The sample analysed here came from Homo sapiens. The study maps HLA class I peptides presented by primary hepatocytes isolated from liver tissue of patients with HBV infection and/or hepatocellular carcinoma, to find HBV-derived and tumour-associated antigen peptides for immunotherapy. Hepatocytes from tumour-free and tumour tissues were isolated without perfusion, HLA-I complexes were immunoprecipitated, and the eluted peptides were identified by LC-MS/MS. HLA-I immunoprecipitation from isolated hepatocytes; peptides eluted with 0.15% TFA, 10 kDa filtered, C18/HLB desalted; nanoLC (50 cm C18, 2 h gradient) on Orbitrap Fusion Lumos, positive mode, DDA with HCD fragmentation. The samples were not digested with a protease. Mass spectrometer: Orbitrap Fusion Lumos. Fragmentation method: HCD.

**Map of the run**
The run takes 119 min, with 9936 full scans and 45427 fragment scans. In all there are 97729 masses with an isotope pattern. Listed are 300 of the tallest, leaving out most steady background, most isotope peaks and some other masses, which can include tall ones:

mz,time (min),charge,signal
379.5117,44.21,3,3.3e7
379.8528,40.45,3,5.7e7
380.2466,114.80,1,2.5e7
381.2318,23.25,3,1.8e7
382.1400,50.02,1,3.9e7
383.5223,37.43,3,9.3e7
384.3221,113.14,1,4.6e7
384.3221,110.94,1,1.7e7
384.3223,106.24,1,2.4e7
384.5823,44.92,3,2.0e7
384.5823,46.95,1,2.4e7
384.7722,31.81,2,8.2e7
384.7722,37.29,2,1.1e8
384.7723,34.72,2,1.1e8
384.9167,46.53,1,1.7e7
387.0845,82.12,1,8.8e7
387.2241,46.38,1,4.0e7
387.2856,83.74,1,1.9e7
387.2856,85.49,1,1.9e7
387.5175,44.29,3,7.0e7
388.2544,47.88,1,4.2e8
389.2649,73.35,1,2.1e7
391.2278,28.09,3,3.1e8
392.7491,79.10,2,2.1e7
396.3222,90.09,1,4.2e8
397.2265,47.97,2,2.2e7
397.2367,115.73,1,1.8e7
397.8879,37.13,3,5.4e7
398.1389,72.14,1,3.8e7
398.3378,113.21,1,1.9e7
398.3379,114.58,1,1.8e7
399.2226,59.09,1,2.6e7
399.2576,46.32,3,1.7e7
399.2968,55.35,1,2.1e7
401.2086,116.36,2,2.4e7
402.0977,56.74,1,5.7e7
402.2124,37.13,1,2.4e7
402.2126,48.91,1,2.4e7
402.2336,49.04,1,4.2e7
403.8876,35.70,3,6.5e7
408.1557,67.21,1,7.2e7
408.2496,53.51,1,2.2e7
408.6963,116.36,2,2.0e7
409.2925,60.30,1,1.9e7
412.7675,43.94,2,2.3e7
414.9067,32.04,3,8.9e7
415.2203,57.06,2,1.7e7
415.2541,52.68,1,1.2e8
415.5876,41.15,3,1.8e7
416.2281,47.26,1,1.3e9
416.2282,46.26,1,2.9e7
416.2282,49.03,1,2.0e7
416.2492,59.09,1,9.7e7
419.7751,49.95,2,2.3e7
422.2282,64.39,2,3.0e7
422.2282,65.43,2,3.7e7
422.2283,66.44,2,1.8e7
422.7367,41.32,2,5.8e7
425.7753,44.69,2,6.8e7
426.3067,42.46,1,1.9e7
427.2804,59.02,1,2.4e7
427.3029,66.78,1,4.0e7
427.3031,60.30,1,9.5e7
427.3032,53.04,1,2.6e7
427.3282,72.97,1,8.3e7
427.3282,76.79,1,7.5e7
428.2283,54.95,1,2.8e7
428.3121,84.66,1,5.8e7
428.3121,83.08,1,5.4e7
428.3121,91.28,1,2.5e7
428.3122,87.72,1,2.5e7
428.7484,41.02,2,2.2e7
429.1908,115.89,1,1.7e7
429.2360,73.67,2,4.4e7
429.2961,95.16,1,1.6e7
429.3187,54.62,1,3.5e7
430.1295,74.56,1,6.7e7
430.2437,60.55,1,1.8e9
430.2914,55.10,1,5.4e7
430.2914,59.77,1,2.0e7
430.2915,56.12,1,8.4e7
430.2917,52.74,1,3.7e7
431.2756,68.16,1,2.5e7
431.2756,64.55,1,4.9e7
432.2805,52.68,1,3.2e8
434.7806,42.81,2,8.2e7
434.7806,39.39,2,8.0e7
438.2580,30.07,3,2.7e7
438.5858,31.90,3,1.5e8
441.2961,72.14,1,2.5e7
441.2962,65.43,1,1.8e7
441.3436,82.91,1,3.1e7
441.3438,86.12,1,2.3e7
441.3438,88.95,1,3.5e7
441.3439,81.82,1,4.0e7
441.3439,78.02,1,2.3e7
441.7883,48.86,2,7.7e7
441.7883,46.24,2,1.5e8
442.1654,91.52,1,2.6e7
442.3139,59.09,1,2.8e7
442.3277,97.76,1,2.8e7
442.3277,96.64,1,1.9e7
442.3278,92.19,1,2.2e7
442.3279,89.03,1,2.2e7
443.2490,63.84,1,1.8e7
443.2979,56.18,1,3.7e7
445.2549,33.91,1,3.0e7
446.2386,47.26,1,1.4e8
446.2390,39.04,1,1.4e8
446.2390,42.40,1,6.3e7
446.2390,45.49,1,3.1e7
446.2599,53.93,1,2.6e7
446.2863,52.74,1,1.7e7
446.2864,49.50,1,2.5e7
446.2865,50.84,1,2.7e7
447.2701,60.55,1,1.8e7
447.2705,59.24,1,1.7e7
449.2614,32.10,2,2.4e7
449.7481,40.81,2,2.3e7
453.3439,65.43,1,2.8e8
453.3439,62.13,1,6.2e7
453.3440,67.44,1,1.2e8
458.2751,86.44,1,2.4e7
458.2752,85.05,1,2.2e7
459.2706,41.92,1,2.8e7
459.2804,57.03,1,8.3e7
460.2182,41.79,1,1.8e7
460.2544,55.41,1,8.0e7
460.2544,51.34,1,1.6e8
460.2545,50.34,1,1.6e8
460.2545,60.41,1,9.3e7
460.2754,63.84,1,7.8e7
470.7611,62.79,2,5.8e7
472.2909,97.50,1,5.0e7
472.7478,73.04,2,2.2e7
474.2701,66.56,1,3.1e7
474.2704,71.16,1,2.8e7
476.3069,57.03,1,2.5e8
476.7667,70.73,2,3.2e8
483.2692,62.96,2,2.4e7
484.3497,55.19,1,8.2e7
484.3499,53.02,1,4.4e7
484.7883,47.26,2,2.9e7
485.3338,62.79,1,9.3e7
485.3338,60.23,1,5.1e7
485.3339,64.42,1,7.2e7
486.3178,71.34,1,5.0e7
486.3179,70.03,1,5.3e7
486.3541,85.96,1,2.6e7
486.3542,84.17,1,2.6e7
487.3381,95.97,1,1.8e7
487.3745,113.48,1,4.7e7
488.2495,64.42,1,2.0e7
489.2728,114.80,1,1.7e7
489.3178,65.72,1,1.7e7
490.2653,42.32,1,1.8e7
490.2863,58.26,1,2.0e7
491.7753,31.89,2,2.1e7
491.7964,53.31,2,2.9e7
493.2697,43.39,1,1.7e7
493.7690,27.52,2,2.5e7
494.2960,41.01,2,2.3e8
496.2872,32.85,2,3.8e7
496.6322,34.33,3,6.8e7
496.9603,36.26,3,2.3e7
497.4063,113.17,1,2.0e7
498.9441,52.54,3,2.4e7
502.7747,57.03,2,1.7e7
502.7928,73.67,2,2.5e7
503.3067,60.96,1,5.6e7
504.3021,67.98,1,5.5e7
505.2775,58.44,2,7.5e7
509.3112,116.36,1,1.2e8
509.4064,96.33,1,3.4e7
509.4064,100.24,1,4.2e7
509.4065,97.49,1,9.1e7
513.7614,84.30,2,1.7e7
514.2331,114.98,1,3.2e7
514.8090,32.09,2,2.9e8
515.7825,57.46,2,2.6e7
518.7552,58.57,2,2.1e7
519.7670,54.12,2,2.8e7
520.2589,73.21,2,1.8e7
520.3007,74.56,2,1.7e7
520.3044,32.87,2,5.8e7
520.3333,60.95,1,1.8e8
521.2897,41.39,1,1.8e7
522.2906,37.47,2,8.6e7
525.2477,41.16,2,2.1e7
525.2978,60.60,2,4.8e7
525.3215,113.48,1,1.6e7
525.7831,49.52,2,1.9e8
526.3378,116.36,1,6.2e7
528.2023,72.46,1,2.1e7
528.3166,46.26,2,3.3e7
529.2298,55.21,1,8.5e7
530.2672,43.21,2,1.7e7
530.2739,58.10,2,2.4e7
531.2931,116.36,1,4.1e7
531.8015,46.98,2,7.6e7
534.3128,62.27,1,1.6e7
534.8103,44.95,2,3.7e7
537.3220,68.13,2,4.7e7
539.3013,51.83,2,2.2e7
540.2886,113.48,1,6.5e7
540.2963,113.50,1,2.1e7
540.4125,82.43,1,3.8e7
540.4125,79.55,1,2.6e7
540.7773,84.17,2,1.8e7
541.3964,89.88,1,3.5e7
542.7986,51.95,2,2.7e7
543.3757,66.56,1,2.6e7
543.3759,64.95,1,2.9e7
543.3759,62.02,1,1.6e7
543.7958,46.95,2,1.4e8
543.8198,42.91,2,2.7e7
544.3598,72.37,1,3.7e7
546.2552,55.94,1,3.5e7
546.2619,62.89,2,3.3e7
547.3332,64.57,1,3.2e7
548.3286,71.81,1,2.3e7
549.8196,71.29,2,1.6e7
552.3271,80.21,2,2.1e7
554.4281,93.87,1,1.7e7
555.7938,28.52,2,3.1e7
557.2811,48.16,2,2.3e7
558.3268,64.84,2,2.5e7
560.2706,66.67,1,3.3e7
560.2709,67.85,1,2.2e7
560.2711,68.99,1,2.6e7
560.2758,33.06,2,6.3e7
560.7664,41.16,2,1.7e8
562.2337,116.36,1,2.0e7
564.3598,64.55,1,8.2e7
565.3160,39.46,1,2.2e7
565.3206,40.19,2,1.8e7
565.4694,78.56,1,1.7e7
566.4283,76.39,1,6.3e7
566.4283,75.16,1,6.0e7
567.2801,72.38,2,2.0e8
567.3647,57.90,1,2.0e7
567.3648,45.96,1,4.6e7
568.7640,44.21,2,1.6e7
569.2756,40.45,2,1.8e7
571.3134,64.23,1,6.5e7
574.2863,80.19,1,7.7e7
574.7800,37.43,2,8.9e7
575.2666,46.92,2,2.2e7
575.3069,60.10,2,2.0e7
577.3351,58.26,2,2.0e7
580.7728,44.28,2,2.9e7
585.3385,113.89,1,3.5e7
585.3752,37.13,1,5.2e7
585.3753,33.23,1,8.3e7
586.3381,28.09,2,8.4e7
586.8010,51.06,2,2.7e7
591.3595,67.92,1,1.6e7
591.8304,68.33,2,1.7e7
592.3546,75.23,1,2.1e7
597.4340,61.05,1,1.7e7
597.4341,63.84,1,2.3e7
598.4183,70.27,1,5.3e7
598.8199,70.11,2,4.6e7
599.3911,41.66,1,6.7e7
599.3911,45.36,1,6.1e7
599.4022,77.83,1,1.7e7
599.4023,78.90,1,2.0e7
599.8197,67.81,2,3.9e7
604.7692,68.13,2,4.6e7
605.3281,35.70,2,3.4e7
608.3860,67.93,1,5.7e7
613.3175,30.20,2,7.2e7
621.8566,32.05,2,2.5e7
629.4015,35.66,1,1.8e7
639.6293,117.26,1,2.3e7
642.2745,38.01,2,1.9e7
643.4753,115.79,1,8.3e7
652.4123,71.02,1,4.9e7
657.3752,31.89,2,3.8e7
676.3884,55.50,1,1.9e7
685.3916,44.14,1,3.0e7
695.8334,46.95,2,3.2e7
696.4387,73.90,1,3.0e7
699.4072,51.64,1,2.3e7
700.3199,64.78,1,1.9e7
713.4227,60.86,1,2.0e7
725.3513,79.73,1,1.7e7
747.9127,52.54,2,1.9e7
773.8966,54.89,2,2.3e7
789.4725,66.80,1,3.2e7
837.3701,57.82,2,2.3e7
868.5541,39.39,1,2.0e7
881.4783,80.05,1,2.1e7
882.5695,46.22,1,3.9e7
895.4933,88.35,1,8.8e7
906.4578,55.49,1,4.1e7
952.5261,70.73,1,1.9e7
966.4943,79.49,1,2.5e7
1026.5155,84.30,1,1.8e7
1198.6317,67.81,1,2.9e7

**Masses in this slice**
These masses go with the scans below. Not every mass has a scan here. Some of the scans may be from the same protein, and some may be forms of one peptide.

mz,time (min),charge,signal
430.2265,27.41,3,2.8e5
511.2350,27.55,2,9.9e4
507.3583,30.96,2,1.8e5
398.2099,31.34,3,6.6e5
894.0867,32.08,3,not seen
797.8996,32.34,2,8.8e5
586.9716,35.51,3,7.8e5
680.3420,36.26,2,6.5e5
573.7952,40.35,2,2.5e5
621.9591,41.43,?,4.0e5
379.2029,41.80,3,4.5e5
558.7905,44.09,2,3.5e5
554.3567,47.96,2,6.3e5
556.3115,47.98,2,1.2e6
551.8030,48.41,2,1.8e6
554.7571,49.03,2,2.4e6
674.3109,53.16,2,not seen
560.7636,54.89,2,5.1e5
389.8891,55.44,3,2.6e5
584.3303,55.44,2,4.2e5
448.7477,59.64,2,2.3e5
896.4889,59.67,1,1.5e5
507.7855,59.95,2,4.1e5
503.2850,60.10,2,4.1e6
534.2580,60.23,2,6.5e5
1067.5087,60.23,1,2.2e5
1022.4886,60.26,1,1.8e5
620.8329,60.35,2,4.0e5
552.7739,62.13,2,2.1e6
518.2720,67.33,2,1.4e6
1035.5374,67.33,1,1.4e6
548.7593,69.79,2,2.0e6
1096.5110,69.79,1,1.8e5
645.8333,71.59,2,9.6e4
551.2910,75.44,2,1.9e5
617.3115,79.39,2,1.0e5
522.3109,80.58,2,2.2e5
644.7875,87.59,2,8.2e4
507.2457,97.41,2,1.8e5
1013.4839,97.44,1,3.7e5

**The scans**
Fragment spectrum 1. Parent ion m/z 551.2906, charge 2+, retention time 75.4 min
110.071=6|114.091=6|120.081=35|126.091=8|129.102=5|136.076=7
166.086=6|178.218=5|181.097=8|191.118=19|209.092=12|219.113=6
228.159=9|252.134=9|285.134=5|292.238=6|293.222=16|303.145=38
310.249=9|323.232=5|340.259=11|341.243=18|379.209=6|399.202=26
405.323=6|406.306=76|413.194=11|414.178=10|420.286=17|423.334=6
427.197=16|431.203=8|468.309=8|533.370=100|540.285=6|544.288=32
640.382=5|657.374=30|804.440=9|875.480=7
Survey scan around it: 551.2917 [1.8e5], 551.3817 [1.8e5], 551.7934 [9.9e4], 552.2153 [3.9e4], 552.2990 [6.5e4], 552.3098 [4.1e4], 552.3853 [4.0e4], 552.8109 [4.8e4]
Possible identities:
* EPAFIIQHF - 0.99
Protein: Unconventional myosin-IXb (MYO9B, Q13459)
Annotated peaks: 110.07 (immonium H); 120.08 (immonium F); 166.09 (y1); 209.09 (b2-H2O); 285.13 (y2-H2O); 303.15 (y2); 379.21 (int IQH); 413.19 (y3-H2O); 414.18 (y3-NH3); 427.20 (b4-H2O); 431.20 (y3); 540.29 (b5-H2O); 544.29 (y4); 657.37 (y5); 804.44 (y6); 875.48 (y7)

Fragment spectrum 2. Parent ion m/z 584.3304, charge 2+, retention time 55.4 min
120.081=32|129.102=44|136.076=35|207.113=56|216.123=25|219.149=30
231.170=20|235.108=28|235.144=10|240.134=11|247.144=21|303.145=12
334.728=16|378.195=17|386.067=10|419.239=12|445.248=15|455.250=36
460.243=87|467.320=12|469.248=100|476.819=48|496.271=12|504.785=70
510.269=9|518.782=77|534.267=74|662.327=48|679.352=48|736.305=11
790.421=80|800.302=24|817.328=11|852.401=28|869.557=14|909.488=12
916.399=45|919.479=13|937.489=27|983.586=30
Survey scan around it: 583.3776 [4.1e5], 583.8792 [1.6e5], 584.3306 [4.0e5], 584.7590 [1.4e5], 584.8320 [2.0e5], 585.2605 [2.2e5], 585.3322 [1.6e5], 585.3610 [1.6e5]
Possible identities:
* RYVDQKFVL - 0.99
Protein: Serine/threonine-protein phosphatase 2A 56 kDa regulatory subunit beta isoform (PPP2R5B, Q15173)
Annotated peaks: 120.08 (immonium F); 136.08 (immonium Y); 219.15 (int FV-CO); 231.17 (y2); 247.14 (int FV); 303.15 (b2-NH3); 419.24 (b3); 460.24 (b7-H2O²⁺); 469.25 (b7²⁺); 510.27 (b8-NH3²⁺); 518.78 (b8²⁺); 534.27 (b4); 662.33 (b5); 790.42 (b6); 909.49 (a7); 919.48 (b7-H2O); 937.49 (b7)

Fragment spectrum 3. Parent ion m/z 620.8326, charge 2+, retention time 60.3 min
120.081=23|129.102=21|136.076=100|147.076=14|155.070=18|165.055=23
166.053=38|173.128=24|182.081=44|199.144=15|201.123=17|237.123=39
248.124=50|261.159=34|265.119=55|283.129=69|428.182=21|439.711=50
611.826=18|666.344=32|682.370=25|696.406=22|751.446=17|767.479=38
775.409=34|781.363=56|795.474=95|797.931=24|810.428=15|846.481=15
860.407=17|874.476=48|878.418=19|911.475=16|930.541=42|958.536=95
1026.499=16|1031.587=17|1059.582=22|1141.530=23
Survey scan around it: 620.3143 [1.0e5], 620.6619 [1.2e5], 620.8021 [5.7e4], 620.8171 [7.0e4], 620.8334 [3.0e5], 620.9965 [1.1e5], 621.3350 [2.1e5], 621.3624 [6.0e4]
Possible identities:
* LPRVETVYTY - 0.90
Protein: cGMP-dependent 3',5'-cyclic phosphodiesterase (PDE2A, O00408)
Annotated peaks: 136.08 (immonium Y); 182.08 (y1); 265.12 (y2-H2O); 283.13 (y2); 428.18 (y3-H2O); 611.83 (parent-H2O²⁺); 696.41 (b6); 767.48 (a7); 795.47 (b7); 930.54 (a8); 958.54 (b8); 1031.59 (a9); 1059.58 (b9)

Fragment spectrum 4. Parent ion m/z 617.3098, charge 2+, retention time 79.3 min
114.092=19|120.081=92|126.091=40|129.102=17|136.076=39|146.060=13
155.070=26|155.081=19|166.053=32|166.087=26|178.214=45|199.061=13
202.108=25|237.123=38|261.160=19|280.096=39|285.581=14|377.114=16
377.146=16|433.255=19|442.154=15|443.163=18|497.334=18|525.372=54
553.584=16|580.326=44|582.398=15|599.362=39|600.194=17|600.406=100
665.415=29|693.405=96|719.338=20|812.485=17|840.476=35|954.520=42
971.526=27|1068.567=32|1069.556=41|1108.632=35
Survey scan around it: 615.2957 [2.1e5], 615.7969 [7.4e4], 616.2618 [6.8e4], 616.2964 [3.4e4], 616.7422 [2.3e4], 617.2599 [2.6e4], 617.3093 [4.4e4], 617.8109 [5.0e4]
Possible identities:
* RYLFLFNNM(ox) - 0.99
Protein: FYVE, RhoGEF and PH domain-containing protein 2 (FGD2, Q7Z6J4) (or a close relative)
Annotated peaks: 120.08 (immonium F); 136.08 (immonium Y); 166.05 (y1); 280.10 (y2); 377.11 (y3-NH3); 433.26 (b3); 580.33 (b4); 665.42 (a5); 693.41 (b5); 812.49 (a6); 840.48 (b6); 954.52 (b7); 1068.57 (b8)

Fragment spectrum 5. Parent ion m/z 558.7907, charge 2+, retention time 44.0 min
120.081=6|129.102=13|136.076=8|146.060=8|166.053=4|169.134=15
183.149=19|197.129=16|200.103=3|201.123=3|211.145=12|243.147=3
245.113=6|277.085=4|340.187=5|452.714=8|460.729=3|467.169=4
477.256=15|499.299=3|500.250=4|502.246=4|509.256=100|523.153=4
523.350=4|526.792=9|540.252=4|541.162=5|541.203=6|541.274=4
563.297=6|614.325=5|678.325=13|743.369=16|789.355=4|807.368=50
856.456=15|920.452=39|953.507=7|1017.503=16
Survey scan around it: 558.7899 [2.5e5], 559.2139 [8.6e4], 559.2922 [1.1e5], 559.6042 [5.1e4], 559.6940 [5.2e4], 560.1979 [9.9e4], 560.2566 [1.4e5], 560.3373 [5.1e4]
Possible identities:
* VPIEDM(ox)QRI - 0.99
Protein: Dedicator of cytokinesis protein 2 (DOCK2, Q92608)
Annotated peaks: 169.13 (a2); 183.15 (int PI-CO); 197.13 (b2); 211.15 (int PI); 340.19 (int PIE); 460.73 (y7²⁺); 477.26 (y8-CH4SO²⁺); 499.30 (y4-CH4SO); 500.25 (y8-H2O²⁺); 509.26 (y8²⁺); 526.79 (parent-CH4SO²⁺); 563.30 (y4); 614.33 (y5-CH4SO); 678.33 (y5); 743.37 (y6-CH4SO); 789.36 (y6-H2O); 807.37 (y6); 856.46 (y7-CH4SO); 920.45 (y7); 953.51 (y8-CH4SO); 1017.50 (y8)

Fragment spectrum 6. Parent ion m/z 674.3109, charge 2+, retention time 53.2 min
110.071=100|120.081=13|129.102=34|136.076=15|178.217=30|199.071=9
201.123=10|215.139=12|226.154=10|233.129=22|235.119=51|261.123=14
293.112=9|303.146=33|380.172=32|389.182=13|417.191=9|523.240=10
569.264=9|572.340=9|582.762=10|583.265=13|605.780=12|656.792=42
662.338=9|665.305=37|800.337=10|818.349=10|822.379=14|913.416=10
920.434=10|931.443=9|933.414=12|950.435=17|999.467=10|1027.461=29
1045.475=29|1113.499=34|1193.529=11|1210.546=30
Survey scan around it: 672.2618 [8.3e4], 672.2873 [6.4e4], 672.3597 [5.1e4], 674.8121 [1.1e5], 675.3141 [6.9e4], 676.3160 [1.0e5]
Possible identities:
* HPYQYELNHF - 0.99
Protein: Exosome complex component 10 (EXOSC10, Q01780)
Annotated peaks: 110.07 (immonium H); 120.08 (immonium F); 136.08 (immonium Y); 233.13 (int PY-CO); 235.12 (b2); 261.12 (int PY); 293.11 (int YE); 303.15 (y2); 380.17 (b3-H2O); 389.18 (int PYQ); 417.19 (y3); 523.24 (b8²⁺); 582.76 (b9-H2O²⁺); 583.27 (b9-H2O²⁺+i); 605.78 (y9²⁺); 665.31 (parent-H2O²⁺); 800.34 (b6-H2O); 818.35 (b6); 822.38 (y6); 913.42 (b7-H2O); 933.41 (y7-NH3); 950.44 (y7); 1027.46 (b8-H2O); 1045.48 (b8); 1113.50 (y8); 1193.53 (y9-NH3); 1210.55 (y9)

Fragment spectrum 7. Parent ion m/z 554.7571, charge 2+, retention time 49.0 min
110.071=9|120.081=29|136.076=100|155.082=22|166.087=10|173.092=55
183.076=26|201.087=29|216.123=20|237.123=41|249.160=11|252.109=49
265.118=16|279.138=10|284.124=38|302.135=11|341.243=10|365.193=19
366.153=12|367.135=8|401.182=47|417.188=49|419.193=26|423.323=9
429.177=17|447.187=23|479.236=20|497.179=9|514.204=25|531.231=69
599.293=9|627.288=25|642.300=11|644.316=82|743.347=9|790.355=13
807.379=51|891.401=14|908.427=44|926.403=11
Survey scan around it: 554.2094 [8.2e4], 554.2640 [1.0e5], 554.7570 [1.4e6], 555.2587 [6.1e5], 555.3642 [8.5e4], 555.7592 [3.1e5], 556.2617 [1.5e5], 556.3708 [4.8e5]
Possible identities:
* EATYINHNF - 0.99
Protein: Eukaryotic translation initiation factor 3 subunit D (EIF3D, O15371)
Annotated peaks: 110.07 (immonium H); 120.08 (immonium F); 136.08 (immonium Y); 166.09 (y1); 173.09 (a2); 183.08 (b2-H2O); 201.09 (b2); 237.12 (int TY-CO); 252.11 (int NH); 265.12 (int TY); 284.12 (b3-H2O); 302.14 (b3); 365.19 (int INH); 366.15 (int NHN); 417.19 (y3); 447.19 (b4-H2O); 479.24 (int INHN); 514.20 (y4-NH3); 531.23 (y4); 627.29 (y5-NH3); 644.32 (y5); 790.36 (y6-NH3); 807.38 (y6); 891.40 (y7-NH3); 908.43 (y7); 926.40 (b8-NH3)

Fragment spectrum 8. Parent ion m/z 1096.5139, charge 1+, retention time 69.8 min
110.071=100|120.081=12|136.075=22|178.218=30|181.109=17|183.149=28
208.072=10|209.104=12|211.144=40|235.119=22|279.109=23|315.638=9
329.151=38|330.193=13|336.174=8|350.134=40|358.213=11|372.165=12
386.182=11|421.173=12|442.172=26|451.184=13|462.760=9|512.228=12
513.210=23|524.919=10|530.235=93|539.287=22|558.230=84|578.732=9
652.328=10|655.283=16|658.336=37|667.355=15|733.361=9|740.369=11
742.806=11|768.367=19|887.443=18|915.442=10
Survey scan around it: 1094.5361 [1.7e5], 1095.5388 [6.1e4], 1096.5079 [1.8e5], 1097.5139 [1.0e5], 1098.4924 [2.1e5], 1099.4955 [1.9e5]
Possible identities:
* DAYAHPLFY - 0.99
Protein: cGMP-dependent 3',5'-cyclic phosphodiesterase (PDE2A, O00408)
Annotated peaks: 110.07 (immonium H); 120.08 (immonium F); 136.08 (immonium Y); 181.11 (int AH-CO); 183.15 (int PL-CO); 209.10 (int AH); 211.14 (int PL); 235.12 (int HP); 329.15 (y2); 350.13 (b3); 358.21 (int PLF); 372.17 (int YAH); 421.17 (b4); 530.24 (a5); 539.29 (y4); 558.23 (b5); 655.28 (b6); 740.37 (a7); 768.37 (b7); 887.44 (a8); 915.44 (b8)

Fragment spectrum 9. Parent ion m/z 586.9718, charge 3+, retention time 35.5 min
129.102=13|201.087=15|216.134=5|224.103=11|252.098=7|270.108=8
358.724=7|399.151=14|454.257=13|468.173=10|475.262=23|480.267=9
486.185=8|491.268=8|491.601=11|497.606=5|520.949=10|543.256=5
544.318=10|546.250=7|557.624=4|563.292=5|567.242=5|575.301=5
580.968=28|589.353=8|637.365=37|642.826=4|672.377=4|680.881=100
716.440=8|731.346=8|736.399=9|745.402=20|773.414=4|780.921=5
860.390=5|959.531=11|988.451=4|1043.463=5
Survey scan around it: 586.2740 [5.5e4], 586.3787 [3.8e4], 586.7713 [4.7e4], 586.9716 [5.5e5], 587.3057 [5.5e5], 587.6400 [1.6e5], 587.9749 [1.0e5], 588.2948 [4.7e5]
Possible identities:
* (pyro)-QSAESVSKGGEKLGRTAA - 0.90
Protein: Mitochondrial import inner membrane translocase subunit TIM44 (TIMM44, O43615)
Annotated peaks: 201.09 (int AE); 216.13 (int SK); 252.10 (b3-H2O); 270.11 (b3); 358.72 (y7²⁺); 399.15 (b4); 468.17 (b5-H2O); 475.26 (y5); 480.27 (y10²⁺); 486.19 (b5); 520.95 (y16³⁺); 544.32 (y11²⁺); 567.24 (b6-H2O); 580.97 (parent-H2O³⁺); 637.37 (y13²⁺); 642.83 (b13²⁺); 680.88 (y14²⁺); 716.44 (y7); 736.40 (y15-H2O²⁺); 745.40 (y15²⁺); 780.92 (y16²⁺); 959.53 (y10); 1043.46 (b11)

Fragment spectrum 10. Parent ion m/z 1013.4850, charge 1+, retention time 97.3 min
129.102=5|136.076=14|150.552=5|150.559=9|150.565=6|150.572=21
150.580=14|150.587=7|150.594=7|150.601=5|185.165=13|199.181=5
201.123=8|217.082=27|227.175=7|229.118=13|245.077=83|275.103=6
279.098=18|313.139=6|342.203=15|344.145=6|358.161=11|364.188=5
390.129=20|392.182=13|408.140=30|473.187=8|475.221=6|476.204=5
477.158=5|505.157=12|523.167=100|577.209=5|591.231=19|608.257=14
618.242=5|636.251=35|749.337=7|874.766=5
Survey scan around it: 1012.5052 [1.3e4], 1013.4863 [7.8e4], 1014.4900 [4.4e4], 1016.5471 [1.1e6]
Possible identities:
* DEYDILVF - 0.99
Protein: Dedicator of cytokinesis protein 2 (DOCK2, Q92608)
Annotated peaks: 136.08 (immonium Y); 199.18 (int IL-CO); 201.12 (int DI-CO); 217.08 (a2); 227.18 (int IL); 229.12 (int DI); 245.08 (b2); 279.10 (int YD); 342.20 (int DIL); 392.18 (int YDI); 408.14 (b3); 505.16 (b4-H2O); 523.17 (b4); 608.26 (a5); 618.24 (b5-H2O); 636.25 (b5); 749.34 (b6)

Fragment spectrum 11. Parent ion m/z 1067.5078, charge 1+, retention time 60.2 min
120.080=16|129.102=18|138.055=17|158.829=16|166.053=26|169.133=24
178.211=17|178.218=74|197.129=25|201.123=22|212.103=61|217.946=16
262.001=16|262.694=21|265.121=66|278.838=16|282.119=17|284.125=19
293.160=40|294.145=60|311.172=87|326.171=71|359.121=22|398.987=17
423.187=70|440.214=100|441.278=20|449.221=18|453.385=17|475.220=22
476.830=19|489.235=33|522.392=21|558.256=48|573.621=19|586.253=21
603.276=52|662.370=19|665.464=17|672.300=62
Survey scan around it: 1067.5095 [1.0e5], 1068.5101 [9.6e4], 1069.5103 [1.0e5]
Possible identities:
* NPVEYSIVM(ox) - 0.99
Protein: Sphingomyelin phosphodiesterase 4 (SMPD4, Q9NXE4)
Annotated peaks: 166.05 (y1); 169.13 (int PV-CO); 197.13 (int PV); 201.12 (y2-CH4SO); 212.10 (b2); 265.12 (y2); 311.17 (b3); 326.17 (int PVE); 423.19 (b4-NH3); 440.21 (b4); 489.24 (int PVEY); 586.25 (b5-NH3); 603.28 (b5); 672.30 (b6-H2O)

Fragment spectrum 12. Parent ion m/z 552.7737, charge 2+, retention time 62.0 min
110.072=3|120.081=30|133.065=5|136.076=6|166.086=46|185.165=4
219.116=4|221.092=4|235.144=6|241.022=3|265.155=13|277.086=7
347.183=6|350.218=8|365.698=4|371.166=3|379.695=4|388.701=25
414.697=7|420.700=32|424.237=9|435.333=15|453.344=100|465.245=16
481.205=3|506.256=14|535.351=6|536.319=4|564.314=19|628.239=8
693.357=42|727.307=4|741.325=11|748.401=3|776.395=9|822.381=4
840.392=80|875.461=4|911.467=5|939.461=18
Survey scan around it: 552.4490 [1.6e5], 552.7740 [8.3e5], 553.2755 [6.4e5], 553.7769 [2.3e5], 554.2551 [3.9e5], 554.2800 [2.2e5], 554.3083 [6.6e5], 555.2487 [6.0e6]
Possible identities:
* VLHDVEM(ox)VF - 0.99
Protein: Dedicator of cytokinesis protein 2 (DOCK2, Q92608)
Annotated peaks: 110.07 (immonium H); 120.08 (immonium F); 166.09 (y1); 185.17 (a2); 265.16 (y2); 277.09 (int EM(ox)); 347.18 (b6²⁺); 350.22 (b3); 420.70 (b7²⁺); 465.25 (b4); 481.21 (int HDVE); 536.32 (a5); 564.31 (b5); 693.36 (b6); 776.40 (b7-CH4SO); 822.38 (b7-H2O); 840.39 (b7); 875.46 (b8-CH4SO); 911.47 (a8); 939.46 (b8)

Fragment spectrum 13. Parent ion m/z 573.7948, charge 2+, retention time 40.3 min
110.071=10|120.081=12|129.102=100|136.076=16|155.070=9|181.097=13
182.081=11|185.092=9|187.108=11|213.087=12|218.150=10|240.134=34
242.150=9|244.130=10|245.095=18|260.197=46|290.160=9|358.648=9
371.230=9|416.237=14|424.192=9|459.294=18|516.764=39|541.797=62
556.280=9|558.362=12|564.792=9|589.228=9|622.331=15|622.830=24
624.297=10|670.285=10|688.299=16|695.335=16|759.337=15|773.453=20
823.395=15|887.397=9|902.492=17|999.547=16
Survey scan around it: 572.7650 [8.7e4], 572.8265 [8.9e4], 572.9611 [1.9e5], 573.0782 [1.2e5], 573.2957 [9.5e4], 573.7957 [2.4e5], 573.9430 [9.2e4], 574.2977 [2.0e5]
Possible identities:
* M(ox)PENTVAQKL - 0.99
Protein: Myosin-10 (MYH10, P35580)
Annotated peaks: 181.10 (b2-CH4SO); 245.10 (b2); 260.20 (y2); 371.23 (y3-NH3); 459.29 (y4); 541.80 (parent-CH4SO²⁺); 558.36 (y5); 564.79 (parent-H2O²⁺); 589.23 (b5); 624.30 (b6-CH4SO); 670.29 (b6-H2O); 688.30 (b6); 695.34 (b7-CH4SO); 759.34 (b7); 773.45 (y7); 823.40 (b8-CH4SO); 887.40 (b8); 902.49 (y8); 999.55 (y9)

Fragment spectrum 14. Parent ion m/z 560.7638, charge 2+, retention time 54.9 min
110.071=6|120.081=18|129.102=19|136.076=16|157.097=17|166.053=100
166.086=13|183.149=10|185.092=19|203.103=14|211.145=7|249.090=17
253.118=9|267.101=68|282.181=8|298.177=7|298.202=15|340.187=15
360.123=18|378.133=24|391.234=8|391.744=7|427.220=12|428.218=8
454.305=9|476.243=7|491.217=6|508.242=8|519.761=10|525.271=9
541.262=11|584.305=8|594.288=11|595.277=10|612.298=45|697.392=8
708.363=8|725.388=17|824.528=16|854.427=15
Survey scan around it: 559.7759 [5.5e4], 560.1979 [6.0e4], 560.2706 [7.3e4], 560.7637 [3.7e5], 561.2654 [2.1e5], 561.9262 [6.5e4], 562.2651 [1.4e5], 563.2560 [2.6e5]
Possible identities:
* SPLENAIETM(ox) - 0.99
Protein: Dedicator of cytokinesis protein 2 (DOCK2, Q92608) (or a close relative)
Annotated peaks: 157.10 (a2); 166.05 (y1); 183.15 (int PL-CO); 185.09 (b2); 203.10 (y2-CH4SO); 211.15 (int PL); 249.09 (y2-H2O); 267.10 (y2); 298.18 (b3); 340.19 (int PLE); 378.13 (y3-H2O); 427.22 (b4); 428.22 (int LENA); 491.22 (y4-H2O); 525.27 (int PLENA); 541.26 (b5); 584.31 (a6); 594.29 (b6-H2O); 595.28 (b6-NH3); 612.30 (b6); 697.39 (a7); 708.36 (b7-NH3); 725.39 (b7); 854.43 (b8)

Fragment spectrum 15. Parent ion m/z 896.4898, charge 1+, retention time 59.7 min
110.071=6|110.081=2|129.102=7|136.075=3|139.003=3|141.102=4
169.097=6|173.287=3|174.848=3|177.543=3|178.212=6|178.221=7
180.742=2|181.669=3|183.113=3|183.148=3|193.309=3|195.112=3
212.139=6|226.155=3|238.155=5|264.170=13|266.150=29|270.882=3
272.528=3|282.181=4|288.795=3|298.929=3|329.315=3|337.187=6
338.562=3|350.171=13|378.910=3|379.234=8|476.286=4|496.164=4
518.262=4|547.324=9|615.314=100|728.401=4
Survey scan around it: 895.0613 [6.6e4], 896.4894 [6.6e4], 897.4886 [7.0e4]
Possible identities:
* APLPPAPAY - 0.99
Protein: NF-kappa-B essential modulator (IKBKG, Q9Y6K9)
Annotated peaks: 136.08 (immonium Y); 141.10 (a2); 169.10 (b2); 195.11 (int PP); 266.15 (int PPA); 282.18 (b3); 337.19 (int PAPA); 350.17 (y3); 379.23 (b4); 476.29 (b5); 518.26 (y5); 547.32 (b6); 615.31 (y6); 728.40 (y7)

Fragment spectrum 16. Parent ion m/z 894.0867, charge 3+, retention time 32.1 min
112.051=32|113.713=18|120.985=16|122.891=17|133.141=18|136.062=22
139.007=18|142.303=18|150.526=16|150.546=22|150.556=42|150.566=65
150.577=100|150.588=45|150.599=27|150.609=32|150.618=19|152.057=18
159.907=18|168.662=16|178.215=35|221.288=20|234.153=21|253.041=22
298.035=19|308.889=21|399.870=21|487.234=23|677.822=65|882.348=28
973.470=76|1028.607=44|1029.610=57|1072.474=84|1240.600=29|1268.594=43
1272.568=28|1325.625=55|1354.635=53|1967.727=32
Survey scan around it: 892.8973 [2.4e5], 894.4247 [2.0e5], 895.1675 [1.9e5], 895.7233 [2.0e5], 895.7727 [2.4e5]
Possible identities: no peptide assigned

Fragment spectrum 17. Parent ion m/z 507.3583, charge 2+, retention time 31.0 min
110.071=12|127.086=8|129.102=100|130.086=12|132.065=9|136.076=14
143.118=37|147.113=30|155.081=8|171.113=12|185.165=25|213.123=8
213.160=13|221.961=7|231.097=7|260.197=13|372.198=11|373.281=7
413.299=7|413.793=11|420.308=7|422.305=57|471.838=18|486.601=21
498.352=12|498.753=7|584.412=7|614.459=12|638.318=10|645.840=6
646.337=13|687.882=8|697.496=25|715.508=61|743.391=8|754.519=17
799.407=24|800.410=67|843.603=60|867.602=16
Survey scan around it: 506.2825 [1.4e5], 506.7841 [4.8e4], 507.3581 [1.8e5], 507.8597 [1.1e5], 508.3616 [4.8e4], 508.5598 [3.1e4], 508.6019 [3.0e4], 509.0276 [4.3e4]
Possible identities:
* AVKTKILIK - 0.99
Protein: Histone-lysine N-methyltransferase 2A (KMT2A, Q03164)
Annotated peaks: 129.10 (y1-H2O); 130.09 (y1-NH3); 143.12 (a2); 147.11 (y1); 171.11 (b2); 260.20 (y2); 373.28 (y3); 413.30 (y7-H2O²⁺); 413.79 (y7-NH3²⁺); 422.31 (y7²⁺); 471.84 (y8²⁺); 498.35 (parent-H2O²⁺); 614.46 (y5); 697.50 (y6-H2O); 715.51 (y6); 754.52 (b7); 843.60 (y7); 867.60 (b8)

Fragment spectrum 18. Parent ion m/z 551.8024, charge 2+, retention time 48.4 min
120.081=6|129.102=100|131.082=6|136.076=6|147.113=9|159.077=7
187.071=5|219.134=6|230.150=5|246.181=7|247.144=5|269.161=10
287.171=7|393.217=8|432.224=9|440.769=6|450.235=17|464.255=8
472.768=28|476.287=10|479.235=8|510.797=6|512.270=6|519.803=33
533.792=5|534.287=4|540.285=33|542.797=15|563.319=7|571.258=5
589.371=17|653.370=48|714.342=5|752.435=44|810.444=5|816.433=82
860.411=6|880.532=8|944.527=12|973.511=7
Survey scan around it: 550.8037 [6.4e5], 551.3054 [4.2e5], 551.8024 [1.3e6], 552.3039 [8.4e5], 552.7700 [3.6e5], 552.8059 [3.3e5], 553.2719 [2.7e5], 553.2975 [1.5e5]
Possible identities:
* GTKYIFM(ox)VK - 0.99
Protein: E3 ubiquitin-protein ligase Midline-1 (MID1, O15344)
Annotated peaks: 120.08 (immonium F); 129.10 (y1-H2O); 131.08 (a2); 136.08 (immonium Y); 147.11 (y1); 159.08 (b2); 230.15 (int TK); 246.18 (y2); 269.16 (b3-H2O); 287.17 (b3); 393.22 (y3); 432.22 (b4-H2O); 440.77 (y7-CH4SO²⁺); 450.24 (b4); 464.26 (y7-NH3²⁺); 472.77 (y7²⁺); 476.29 (y4-CH4SO); 519.80 (parent-CH4SO²⁺); 540.29 (y4); 542.80 (parent-H2O²⁺); 563.32 (b5); 571.26 (int YIFM(ox)); 589.37 (y5-CH4SO); 653.37 (y5); 752.44 (y6-CH4SO); 816.43 (y6); 880.53 (y7-CH4SO); 944.53 (y7)

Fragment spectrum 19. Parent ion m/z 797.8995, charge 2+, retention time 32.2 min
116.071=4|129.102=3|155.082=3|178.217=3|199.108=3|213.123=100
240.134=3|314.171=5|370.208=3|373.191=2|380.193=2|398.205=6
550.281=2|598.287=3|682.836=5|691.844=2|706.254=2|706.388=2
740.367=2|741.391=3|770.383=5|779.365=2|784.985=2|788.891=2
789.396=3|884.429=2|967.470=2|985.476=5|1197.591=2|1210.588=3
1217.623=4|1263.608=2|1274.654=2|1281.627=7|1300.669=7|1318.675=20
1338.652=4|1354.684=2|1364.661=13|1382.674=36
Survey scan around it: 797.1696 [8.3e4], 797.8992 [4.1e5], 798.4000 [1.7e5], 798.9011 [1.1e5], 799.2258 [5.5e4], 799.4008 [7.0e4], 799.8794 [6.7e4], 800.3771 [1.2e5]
Possible identities:
* (pyro)-QKGTPM(ox)KPNTQATPP - 0.99
Protein: Intercellular adhesion molecule 1 (ICAM1, P05362)
Annotated peaks: 116.07 (y1); 199.11 (int TP); 213.12 (y2); 240.13 (b2); 314.17 (y3); 370.21 (a4); 373.19 (int PM(ox)K); 380.19 (b4-H2O); 398.21 (b4); 682.84 (b13-H2O²⁺); 691.84 (b13²⁺); 706.39 (b7-CH4SO); 740.37 (b14²⁺); 770.38 (b7); 788.89 (parent-H2O²⁺); 789.40 (parent-H2O²⁺+i); 1197.59 (y11); 1210.59 (b11); 1217.62 (b12-CH4SO); 1263.61 (b12-H2O); 1281.63 (b12); 1318.68 (b13-CH4SO); 1354.68 (a13); 1364.66 (b13-H2O); 1382.67 (b13)

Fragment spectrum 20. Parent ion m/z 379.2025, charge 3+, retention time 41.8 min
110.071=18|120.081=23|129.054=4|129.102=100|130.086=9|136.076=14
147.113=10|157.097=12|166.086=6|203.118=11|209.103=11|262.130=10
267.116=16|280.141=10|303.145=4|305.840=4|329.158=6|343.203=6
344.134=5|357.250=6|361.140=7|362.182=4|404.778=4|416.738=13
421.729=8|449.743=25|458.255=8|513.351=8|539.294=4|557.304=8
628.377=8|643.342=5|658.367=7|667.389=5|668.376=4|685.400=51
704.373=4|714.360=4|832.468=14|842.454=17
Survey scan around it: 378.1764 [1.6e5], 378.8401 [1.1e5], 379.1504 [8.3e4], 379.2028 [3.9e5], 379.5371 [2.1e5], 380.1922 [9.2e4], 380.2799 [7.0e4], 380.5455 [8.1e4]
Possible identities:
* GVM(ox)FGDRPLK - 0.99
Protein: Splicing regulatory glutamine/lysine-rich protein 1 (SREK1, Q8WXA9)
Annotated peaks: 120.08 (immonium F); 129.10 (a2); 130.09 (y1-NH3); 147.11 (y1); 157.10 (b2); 329.16 (int GDR); 343.20 (y6²⁺); 357.25 (y3); 416.74 (y7²⁺); 513.35 (y4); 628.38 (y5); 667.39 (y6-H2O); 668.38 (y6-NH3); 685.40 (y6); 832.47 (y7)

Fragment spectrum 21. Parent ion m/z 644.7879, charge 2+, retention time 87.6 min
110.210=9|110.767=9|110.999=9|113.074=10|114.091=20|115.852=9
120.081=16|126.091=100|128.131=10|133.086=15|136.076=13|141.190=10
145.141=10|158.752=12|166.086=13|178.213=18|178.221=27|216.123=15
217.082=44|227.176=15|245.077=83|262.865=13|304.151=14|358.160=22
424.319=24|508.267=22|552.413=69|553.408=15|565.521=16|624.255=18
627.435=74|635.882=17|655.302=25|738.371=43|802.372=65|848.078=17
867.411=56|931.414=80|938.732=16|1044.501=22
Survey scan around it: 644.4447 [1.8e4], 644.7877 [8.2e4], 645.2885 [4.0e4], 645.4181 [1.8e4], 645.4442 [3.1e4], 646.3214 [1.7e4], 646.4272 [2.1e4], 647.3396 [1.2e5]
Possible identities:
* DEIEFM(ox)WRF - 0.99
Protein: Regulator of microtubule dynamics protein 2 (RMDN2, Q96LZ7)
Annotated peaks: 120.08 (immonium F); 166.09 (y1); 217.08 (a2); 245.08 (b2); 358.16 (b3); 508.27 (y3); 655.30 (y4); 738.37 (y5-CH4SO); 802.37 (y5); 867.41 (y6-CH4SO); 931.41 (y6); 1044.50 (y7)

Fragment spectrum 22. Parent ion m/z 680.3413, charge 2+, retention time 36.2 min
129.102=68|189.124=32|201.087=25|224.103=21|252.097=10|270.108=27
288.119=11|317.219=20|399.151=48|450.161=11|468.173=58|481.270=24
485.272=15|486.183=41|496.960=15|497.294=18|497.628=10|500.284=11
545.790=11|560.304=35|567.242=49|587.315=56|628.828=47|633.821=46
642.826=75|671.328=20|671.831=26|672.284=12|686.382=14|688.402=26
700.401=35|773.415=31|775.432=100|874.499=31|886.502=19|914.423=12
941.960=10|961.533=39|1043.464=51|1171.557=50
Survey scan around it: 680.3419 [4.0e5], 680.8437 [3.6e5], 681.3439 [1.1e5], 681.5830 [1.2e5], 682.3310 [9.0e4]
Compared with scan 9, this peptide measures about 399.23 Da lighter. Shared peaks include scan 9's b3, b4, b5, b11 and b13²⁺. Moved by the same mass, divided by the ion's charge: that scan's y7 to 317.22 (y3 here), y10 to 560.30 (y6 here), y14²⁺ to 481.27 (y10²⁺ here), y15²⁺ to 545.79 (y11²⁺ here).
Possible identities:
* (pyro)-QSAESVSKGGEKLG - 0.99
Protein: Mitochondrial import inner membrane translocase subunit TIM44 (TIMM44, O43615)
Annotated peaks: 189.12 (y2); 201.09 (int AE); 252.10 (b3-H2O); 270.11 (b3); 288.12 (int SAE); 317.22 (y3); 399.15 (b4); 468.17 (b5-H2O); 481.27 (y10²⁺); 485.27 (y5-H2O); 486.18 (b5); 545.79 (y11²⁺); 560.30 (y6); 567.24 (b6-H2O); 633.82 (b13-H2O²⁺); 642.83 (b13²⁺); 671.83 (parent-NH3²⁺); 672.28 (b7); 688.40 (y7); 775.43 (y8); 874.50 (y9); 914.42 (b10); 961.53 (y10); 1043.46 (b11); 1171.56 (b12)

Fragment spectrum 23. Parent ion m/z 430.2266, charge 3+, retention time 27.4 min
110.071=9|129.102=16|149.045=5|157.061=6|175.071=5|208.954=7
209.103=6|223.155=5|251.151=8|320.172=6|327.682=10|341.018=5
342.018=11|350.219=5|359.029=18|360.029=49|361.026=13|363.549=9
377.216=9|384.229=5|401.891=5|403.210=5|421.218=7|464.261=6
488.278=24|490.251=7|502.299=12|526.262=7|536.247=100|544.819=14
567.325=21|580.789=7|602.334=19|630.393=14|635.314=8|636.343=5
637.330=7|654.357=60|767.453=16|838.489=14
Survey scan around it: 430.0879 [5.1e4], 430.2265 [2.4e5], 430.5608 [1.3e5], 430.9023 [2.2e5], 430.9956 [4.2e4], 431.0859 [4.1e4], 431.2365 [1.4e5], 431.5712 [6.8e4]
Possible identities:
* RYTDVSTRYK - 0.99
Protein: Thioredoxin-related transmembrane protein 2 (TMX2, Q9Y320)
Annotated peaks: 129.10 (y1-H2O); 320.17 (b2); 327.68 (y5²⁺); 377.22 (y6²⁺); 403.21 (b3-H2O); 421.22 (b3); 490.25 (b8²⁺); 536.25 (b4); 567.33 (y4); 635.31 (b5); 636.34 (y5-H2O); 637.33 (y5-NH3); 654.36 (y5)

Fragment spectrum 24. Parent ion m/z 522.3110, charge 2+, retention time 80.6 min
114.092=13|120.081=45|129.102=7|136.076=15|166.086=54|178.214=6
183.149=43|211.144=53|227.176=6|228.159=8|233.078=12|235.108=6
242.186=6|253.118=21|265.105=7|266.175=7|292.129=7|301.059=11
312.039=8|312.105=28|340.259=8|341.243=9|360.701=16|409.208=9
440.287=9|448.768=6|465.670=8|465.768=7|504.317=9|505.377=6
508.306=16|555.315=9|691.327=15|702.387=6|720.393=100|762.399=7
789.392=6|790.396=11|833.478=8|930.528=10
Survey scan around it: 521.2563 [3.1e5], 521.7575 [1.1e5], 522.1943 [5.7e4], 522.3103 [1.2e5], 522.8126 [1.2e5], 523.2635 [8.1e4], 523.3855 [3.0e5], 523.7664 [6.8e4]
Possible identities:
* IPIPTLKDF - 0.99
Protein: Tropomodulin-3 (TMOD3, Q9NYL9)
Annotated peaks: 120.08 (immonium F); 166.09 (y1); 183.15 (a2); 211.14 (b2); 242.19 (int LK); 360.70 (y6²⁺); 409.21 (y3); 440.29 (int PTLK); 465.77 (y8²⁺); 504.32 (b5-H2O); 555.32 (int PTLKD); 702.39 (y6-H2O); 720.39 (y6); 833.48 (y7); 930.53 (y8)

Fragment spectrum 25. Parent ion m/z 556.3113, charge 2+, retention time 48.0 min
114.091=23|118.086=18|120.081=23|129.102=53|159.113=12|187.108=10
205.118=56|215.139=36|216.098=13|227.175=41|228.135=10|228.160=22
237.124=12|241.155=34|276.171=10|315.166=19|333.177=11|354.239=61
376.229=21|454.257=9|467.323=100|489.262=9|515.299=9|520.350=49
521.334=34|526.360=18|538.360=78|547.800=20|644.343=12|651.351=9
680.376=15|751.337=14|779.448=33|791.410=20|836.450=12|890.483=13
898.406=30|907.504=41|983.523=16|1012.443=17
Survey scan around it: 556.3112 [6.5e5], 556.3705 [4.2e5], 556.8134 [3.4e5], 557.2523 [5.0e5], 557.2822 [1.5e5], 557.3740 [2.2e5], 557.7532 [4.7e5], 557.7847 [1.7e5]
Possible identities:
* KFKEFVQSV - 0.99
Protein: ADP-ribosylation factor-like protein 4D (ARL4D, P49703)
Annotated peaks: 118.09 (y1); 120.08 (immonium F); 187.11 (y2-H2O); 205.12 (y2); 276.17 (b2); 315.17 (y3-H2O); 333.18 (y3); 454.26 (b7²⁺); 489.26 (b8-NH3²⁺); 515.30 (b4-H2O); 547.80 (parent-NH3²⁺); 680.38 (b5); 779.45 (b6); 836.45 (y7); 890.48 (b7-NH3); 907.50 (b7); 983.52 (y8)

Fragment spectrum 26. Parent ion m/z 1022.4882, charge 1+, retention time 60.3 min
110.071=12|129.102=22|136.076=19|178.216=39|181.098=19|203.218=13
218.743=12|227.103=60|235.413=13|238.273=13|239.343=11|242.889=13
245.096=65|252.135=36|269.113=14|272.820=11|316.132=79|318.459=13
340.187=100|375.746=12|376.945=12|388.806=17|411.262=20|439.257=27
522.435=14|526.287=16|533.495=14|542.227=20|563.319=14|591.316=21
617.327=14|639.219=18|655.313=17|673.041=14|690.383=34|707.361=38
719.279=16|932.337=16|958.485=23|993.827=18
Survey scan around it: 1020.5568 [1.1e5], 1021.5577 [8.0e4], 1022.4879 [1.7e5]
Possible identities:
* M(ox)PAPEIVSY - 0.99
Protein: Zinc finger and BTB domain-containing protein 43 (ZBTB43, O43298)
Annotated peaks: 136.08 (immonium Y); 181.10 (b2-CH4SO); 245.10 (b2); 252.14 (b3-CH4SO); 269.11 (y2); 316.13 (b3); 340.19 (int PEI); 439.26 (int PEIV); 526.29 (int PEIVS); 542.23 (b5); 591.32 (b6-CH4SO); 655.31 (b6); 690.38 (b7-CH4SO); 707.36 (y6); 958.49 (parent-CH4SO)

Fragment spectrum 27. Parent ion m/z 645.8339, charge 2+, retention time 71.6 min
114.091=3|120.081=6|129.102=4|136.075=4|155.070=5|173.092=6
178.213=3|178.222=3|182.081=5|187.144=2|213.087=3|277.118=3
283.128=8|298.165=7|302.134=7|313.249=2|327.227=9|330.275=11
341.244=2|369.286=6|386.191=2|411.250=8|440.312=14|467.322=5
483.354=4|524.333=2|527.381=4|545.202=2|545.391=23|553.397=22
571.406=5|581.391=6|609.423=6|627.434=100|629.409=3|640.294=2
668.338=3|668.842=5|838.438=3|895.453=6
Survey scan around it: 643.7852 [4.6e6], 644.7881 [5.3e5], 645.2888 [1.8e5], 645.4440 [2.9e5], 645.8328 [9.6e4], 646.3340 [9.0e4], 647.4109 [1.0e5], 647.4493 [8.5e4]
Possible identities:
* LPQEGDVVGITY - 0.90
Protein: SPRY domain-containing protein 7 (SPRYD7, Q5W111)
Annotated peaks: 136.08 (immonium Y); 182.08 (y1); 283.13 (y2); 640.29 (b6); 838.44 (b8); 895.45 (b9)

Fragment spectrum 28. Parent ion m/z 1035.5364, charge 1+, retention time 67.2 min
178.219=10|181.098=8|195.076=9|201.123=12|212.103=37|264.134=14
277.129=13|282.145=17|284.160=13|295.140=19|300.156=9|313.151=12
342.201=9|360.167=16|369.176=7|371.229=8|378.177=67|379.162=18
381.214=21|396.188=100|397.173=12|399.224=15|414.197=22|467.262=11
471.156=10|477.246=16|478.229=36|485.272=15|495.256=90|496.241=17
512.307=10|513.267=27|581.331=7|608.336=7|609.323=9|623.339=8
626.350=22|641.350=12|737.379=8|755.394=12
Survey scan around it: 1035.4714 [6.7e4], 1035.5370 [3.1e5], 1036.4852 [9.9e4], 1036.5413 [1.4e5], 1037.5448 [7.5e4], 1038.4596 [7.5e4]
Possible identities:
* NPTTVIEVY - 0.99
Protein: Interferon-induced transmembrane protein 10 (IFITM10, A6NMD0)
Annotated peaks: 201.12 (int TV); 212.10 (b2); 282.15 (int PTT-H2O); 300.16 (int PTT); 313.15 (b3); 342.20 (int VIE); 396.19 (b4-H2O); 397.17 (b4-NH3); 399.22 (int PTTV); 414.20 (b4); 485.27 (a5); 495.26 (b5-H2O); 496.24 (b5-NH3); 512.31 (int PTTVI); 513.27 (b5); 608.34 (b6-H2O); 609.32 (b6-NH3); 626.35 (b6); 641.35 (int PTTVIE); 737.38 (b7-H2O); 755.39 (b7)

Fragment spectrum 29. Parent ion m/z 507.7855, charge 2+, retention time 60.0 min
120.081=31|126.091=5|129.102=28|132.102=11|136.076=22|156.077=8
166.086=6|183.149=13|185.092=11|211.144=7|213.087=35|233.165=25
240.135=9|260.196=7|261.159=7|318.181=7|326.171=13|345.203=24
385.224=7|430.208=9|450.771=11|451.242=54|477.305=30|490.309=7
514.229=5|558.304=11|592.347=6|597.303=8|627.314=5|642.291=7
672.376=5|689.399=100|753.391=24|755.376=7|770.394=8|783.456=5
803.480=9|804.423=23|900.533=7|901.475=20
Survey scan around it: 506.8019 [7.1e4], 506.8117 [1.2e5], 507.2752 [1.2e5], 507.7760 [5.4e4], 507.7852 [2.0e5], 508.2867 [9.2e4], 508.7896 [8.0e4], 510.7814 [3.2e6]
Possible identities:
* LPDPGFQKI - 0.99
Protein: Protein mono-ADP-ribosyltransferase PARP12 (PARP12, Q9H0J9)
Annotated peaks: 120.08 (immonium F); 132.10 (y1); 183.15 (a2); 185.09 (int PD-CO); 211.14 (b2); 213.09 (int PD); 260.20 (y2); 326.17 (b3); 345.20 (y6²⁺); 430.21 (int PGFQ); 451.24 (y8²⁺); 514.23 (int PDPGF); 558.30 (int PGFQK); 592.35 (y5); 627.31 (b6); 642.29 (int PDPGFQ); 672.38 (y6-NH3); 689.40 (y6); 755.38 (b7); 804.42 (y7); 901.48 (y8)

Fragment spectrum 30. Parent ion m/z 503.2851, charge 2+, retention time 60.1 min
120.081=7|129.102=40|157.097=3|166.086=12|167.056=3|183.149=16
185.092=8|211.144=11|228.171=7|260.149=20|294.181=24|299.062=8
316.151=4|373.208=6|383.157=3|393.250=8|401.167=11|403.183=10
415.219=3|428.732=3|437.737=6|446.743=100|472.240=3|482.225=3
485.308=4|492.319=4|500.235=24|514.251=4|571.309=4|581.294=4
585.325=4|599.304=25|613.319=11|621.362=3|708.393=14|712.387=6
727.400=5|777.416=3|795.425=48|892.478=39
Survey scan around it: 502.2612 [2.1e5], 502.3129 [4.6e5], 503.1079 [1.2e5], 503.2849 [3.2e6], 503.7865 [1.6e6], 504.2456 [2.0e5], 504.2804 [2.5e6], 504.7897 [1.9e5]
Possible identities:
* LPSSEVVKF - 0.99
Protein: TRAF-interacting protein with FHA domain-containing protein A (TIFA, Q96CG3)
Annotated peaks: 120.08 (immonium F); 157.10 (int PS-CO); 166.09 (y1); 183.15 (a2); 185.09 (int PS); 211.14 (b2); 228.17 (int VK); 294.18 (y2); 316.15 (int SEV); 393.25 (y3); 401.17 (int PSSE); 403.18 (int SSEV); 415.22 (int SEVV); 437.74 (y8-H2O²⁺); 446.74 (y8²⁺); 492.32 (y4); 500.24 (int PSSEV); 514.25 (b5); 585.33 (a6); 599.30 (int PSSEVV); 613.32 (b6); 621.36 (y5); 708.39 (y6); 712.39 (b7); 777.42 (y7-H2O); 795.43 (y7); 892.48 (y8)

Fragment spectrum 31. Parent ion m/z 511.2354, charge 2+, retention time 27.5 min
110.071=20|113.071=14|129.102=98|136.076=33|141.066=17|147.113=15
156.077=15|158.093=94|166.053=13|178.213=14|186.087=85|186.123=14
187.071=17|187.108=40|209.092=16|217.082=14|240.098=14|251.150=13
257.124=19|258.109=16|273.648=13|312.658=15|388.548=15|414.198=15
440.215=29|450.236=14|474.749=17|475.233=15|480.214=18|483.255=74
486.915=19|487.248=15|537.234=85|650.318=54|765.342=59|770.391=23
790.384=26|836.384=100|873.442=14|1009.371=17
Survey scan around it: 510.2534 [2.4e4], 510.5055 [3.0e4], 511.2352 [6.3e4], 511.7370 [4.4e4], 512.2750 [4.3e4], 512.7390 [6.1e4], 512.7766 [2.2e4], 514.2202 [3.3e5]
Possible identities:
* NAADLGKDAM(ox) - 0.99
Protein: Zinc finger and BTB domain-containing protein 2 (ZBTB2, Q8N680)
Annotated peaks: 158.09 (a2); 166.05 (y1); 186.09 (b2); 186.12 (int GK); 187.07 (int AD); 240.10 (b3-NH3); 257.12 (b3); 258.11 (int AAD); 480.21 (y4); 537.23 (y5); 650.32 (y6); 765.34 (y7); 836.38 (y8)

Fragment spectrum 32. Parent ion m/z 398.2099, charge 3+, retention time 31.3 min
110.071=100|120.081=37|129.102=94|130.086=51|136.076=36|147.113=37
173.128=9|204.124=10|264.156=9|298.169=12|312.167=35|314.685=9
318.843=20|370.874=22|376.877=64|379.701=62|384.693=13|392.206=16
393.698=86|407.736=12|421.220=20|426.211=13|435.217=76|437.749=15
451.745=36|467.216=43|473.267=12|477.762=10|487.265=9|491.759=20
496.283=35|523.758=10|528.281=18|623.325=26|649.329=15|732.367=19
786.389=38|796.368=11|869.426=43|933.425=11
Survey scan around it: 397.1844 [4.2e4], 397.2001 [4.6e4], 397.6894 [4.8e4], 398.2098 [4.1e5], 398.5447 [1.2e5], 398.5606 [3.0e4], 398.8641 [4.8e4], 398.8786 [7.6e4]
Possible identities:
* HSRIEYM(ox)IK - 0.99
Protein: AP-1 complex subunit mu-1 (AP1M1, Q9BXS5)
Annotated peaks: 110.07 (immonium H); 129.10 (y1-H2O); 130.09 (y1-NH3); 136.08 (immonium Y); 147.11 (y1); 312.17 (b5²⁺); 376.88 (parent-CH4SO³⁺); 384.69 (b6-H2O²⁺); 392.21 (parent-H2O³⁺); 393.70 (b6²⁺); 467.22 (b7²⁺); 496.28 (y8-CH4SO²⁺); 523.76 (b8²⁺); 528.28 (y8²⁺); 623.33 (b5); 786.39 (b6); 869.43 (b7-CH4SO); 933.43 (b7)

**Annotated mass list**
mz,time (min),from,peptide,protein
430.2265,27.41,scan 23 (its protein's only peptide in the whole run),RYTDVSTRYK,TMX2 (rests on one peptide)
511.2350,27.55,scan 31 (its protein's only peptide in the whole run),NAADLGKDAM(ox),ZBTB2 (rests on one peptide)
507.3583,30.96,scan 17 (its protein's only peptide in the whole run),AVKTKILIK,KMT2A (rests on one peptide)
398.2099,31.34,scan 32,HSRIEYM(ox)IK,AP1M1
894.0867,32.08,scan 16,unlabelled,-
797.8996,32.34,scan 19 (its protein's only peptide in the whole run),(pyro)-QKGTPM(ox)KPNTQATPP,ICAM1 (rests on one peptide)
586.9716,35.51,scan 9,(pyro)-QSAESVSKGGEKLGRTAA,TIMM44
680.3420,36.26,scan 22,(pyro)-QSAESVSKGGEKLG,TIMM44
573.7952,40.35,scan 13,M(ox)PENTVAQKL,MYH10
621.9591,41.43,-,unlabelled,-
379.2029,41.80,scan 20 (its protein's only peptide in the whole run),GVM(ox)FGDRPLK,SREK1 (rests on one peptide)
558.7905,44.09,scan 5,VPIEDM(ox)QRI,DOCK2
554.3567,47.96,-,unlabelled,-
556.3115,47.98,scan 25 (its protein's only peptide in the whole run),KFKEFVQSV,ARL4D (rests on one peptide)
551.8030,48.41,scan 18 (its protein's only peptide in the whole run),GTKYIFM(ox)VK,MID1 (rests on one peptide)
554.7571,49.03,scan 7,EATYINHNF,EIF3D
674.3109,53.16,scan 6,HPYQYELNHF,EXOSC10
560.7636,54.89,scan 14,SPLENAIETM(ox),DOCK2 (or a close relative)
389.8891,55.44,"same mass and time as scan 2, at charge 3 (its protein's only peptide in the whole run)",RYVDQKFVL,PPP2R5B (rests on one peptide)
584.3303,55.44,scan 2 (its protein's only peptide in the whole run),RYVDQKFVL,PPP2R5B (rests on one peptide)
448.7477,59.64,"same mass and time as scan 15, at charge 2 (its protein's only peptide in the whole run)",APLPPAPAY,IKBKG (rests on one peptide)
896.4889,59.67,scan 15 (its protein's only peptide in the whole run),APLPPAPAY,IKBKG (rests on one peptide)
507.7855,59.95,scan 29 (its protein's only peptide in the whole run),LPDPGFQKI,PARP12 (rests on one peptide)
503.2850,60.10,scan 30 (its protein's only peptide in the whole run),LPSSEVVKF,TIFA (rests on one peptide)
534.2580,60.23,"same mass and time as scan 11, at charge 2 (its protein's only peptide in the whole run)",NPVEYSIVM(ox),SMPD4 (rests on one peptide)
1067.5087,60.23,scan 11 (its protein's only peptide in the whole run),NPVEYSIVM(ox),SMPD4 (rests on one peptide)
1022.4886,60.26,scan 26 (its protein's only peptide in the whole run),M(ox)PAPEIVSY,ZBTB43 (rests on one peptide)
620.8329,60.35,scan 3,LPRVETVYTY,PDE2A
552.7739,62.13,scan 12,VLHDVEM(ox)VF,DOCK2
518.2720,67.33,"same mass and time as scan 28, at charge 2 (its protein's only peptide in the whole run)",NPTTVIEVY,IFITM10 (rests on one peptide)
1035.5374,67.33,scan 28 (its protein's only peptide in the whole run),NPTTVIEVY,IFITM10 (rests on one peptide)
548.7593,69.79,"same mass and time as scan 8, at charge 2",DAYAHPLFY,PDE2A
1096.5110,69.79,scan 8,DAYAHPLFY,PDE2A
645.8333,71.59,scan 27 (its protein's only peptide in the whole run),LPQEGDVVGITY,SPRYD7 (rests on one peptide)
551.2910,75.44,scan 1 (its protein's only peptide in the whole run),EPAFIIQHF,MYO9B (rests on one peptide)
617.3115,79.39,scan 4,RYLFLFNNM(ox),FGD2 (or a close relative)
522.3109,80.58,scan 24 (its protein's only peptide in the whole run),IPIPTLKDF,TMOD3 (rests on one peptide)
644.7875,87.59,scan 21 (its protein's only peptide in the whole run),DEIEFM(ox)WRF,RMDN2 (rests on one peptide)
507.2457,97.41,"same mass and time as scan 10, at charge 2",DEYDILVF,DOCK2
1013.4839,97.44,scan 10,DEYDILVF,DOCK2

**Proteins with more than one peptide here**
- Scans 3 and 8: 2 peptides of cGMP-dependent 3',5'-cyclic phosphodiesterase (PDE2A, O00408). These scans cover residues 75-84 and 480-488 of its 941 residues.
- Scans 5, 10, 12 and 14: 4 peptides of Dedicator of cytokinesis protein 2 (DOCK2, Q92608). These scans cover residues 497-505, 667-674, 802-810 and 1493-1502 of its 1830 residues. 1 of the peptides could also come from a close relative.
- Scans 9 and 22: 2 peptides of Mitochondrial import inner membrane translocase subunit TIM44 (TIMM44, O43615). These scans cover residues 158-175 of its 452 residues.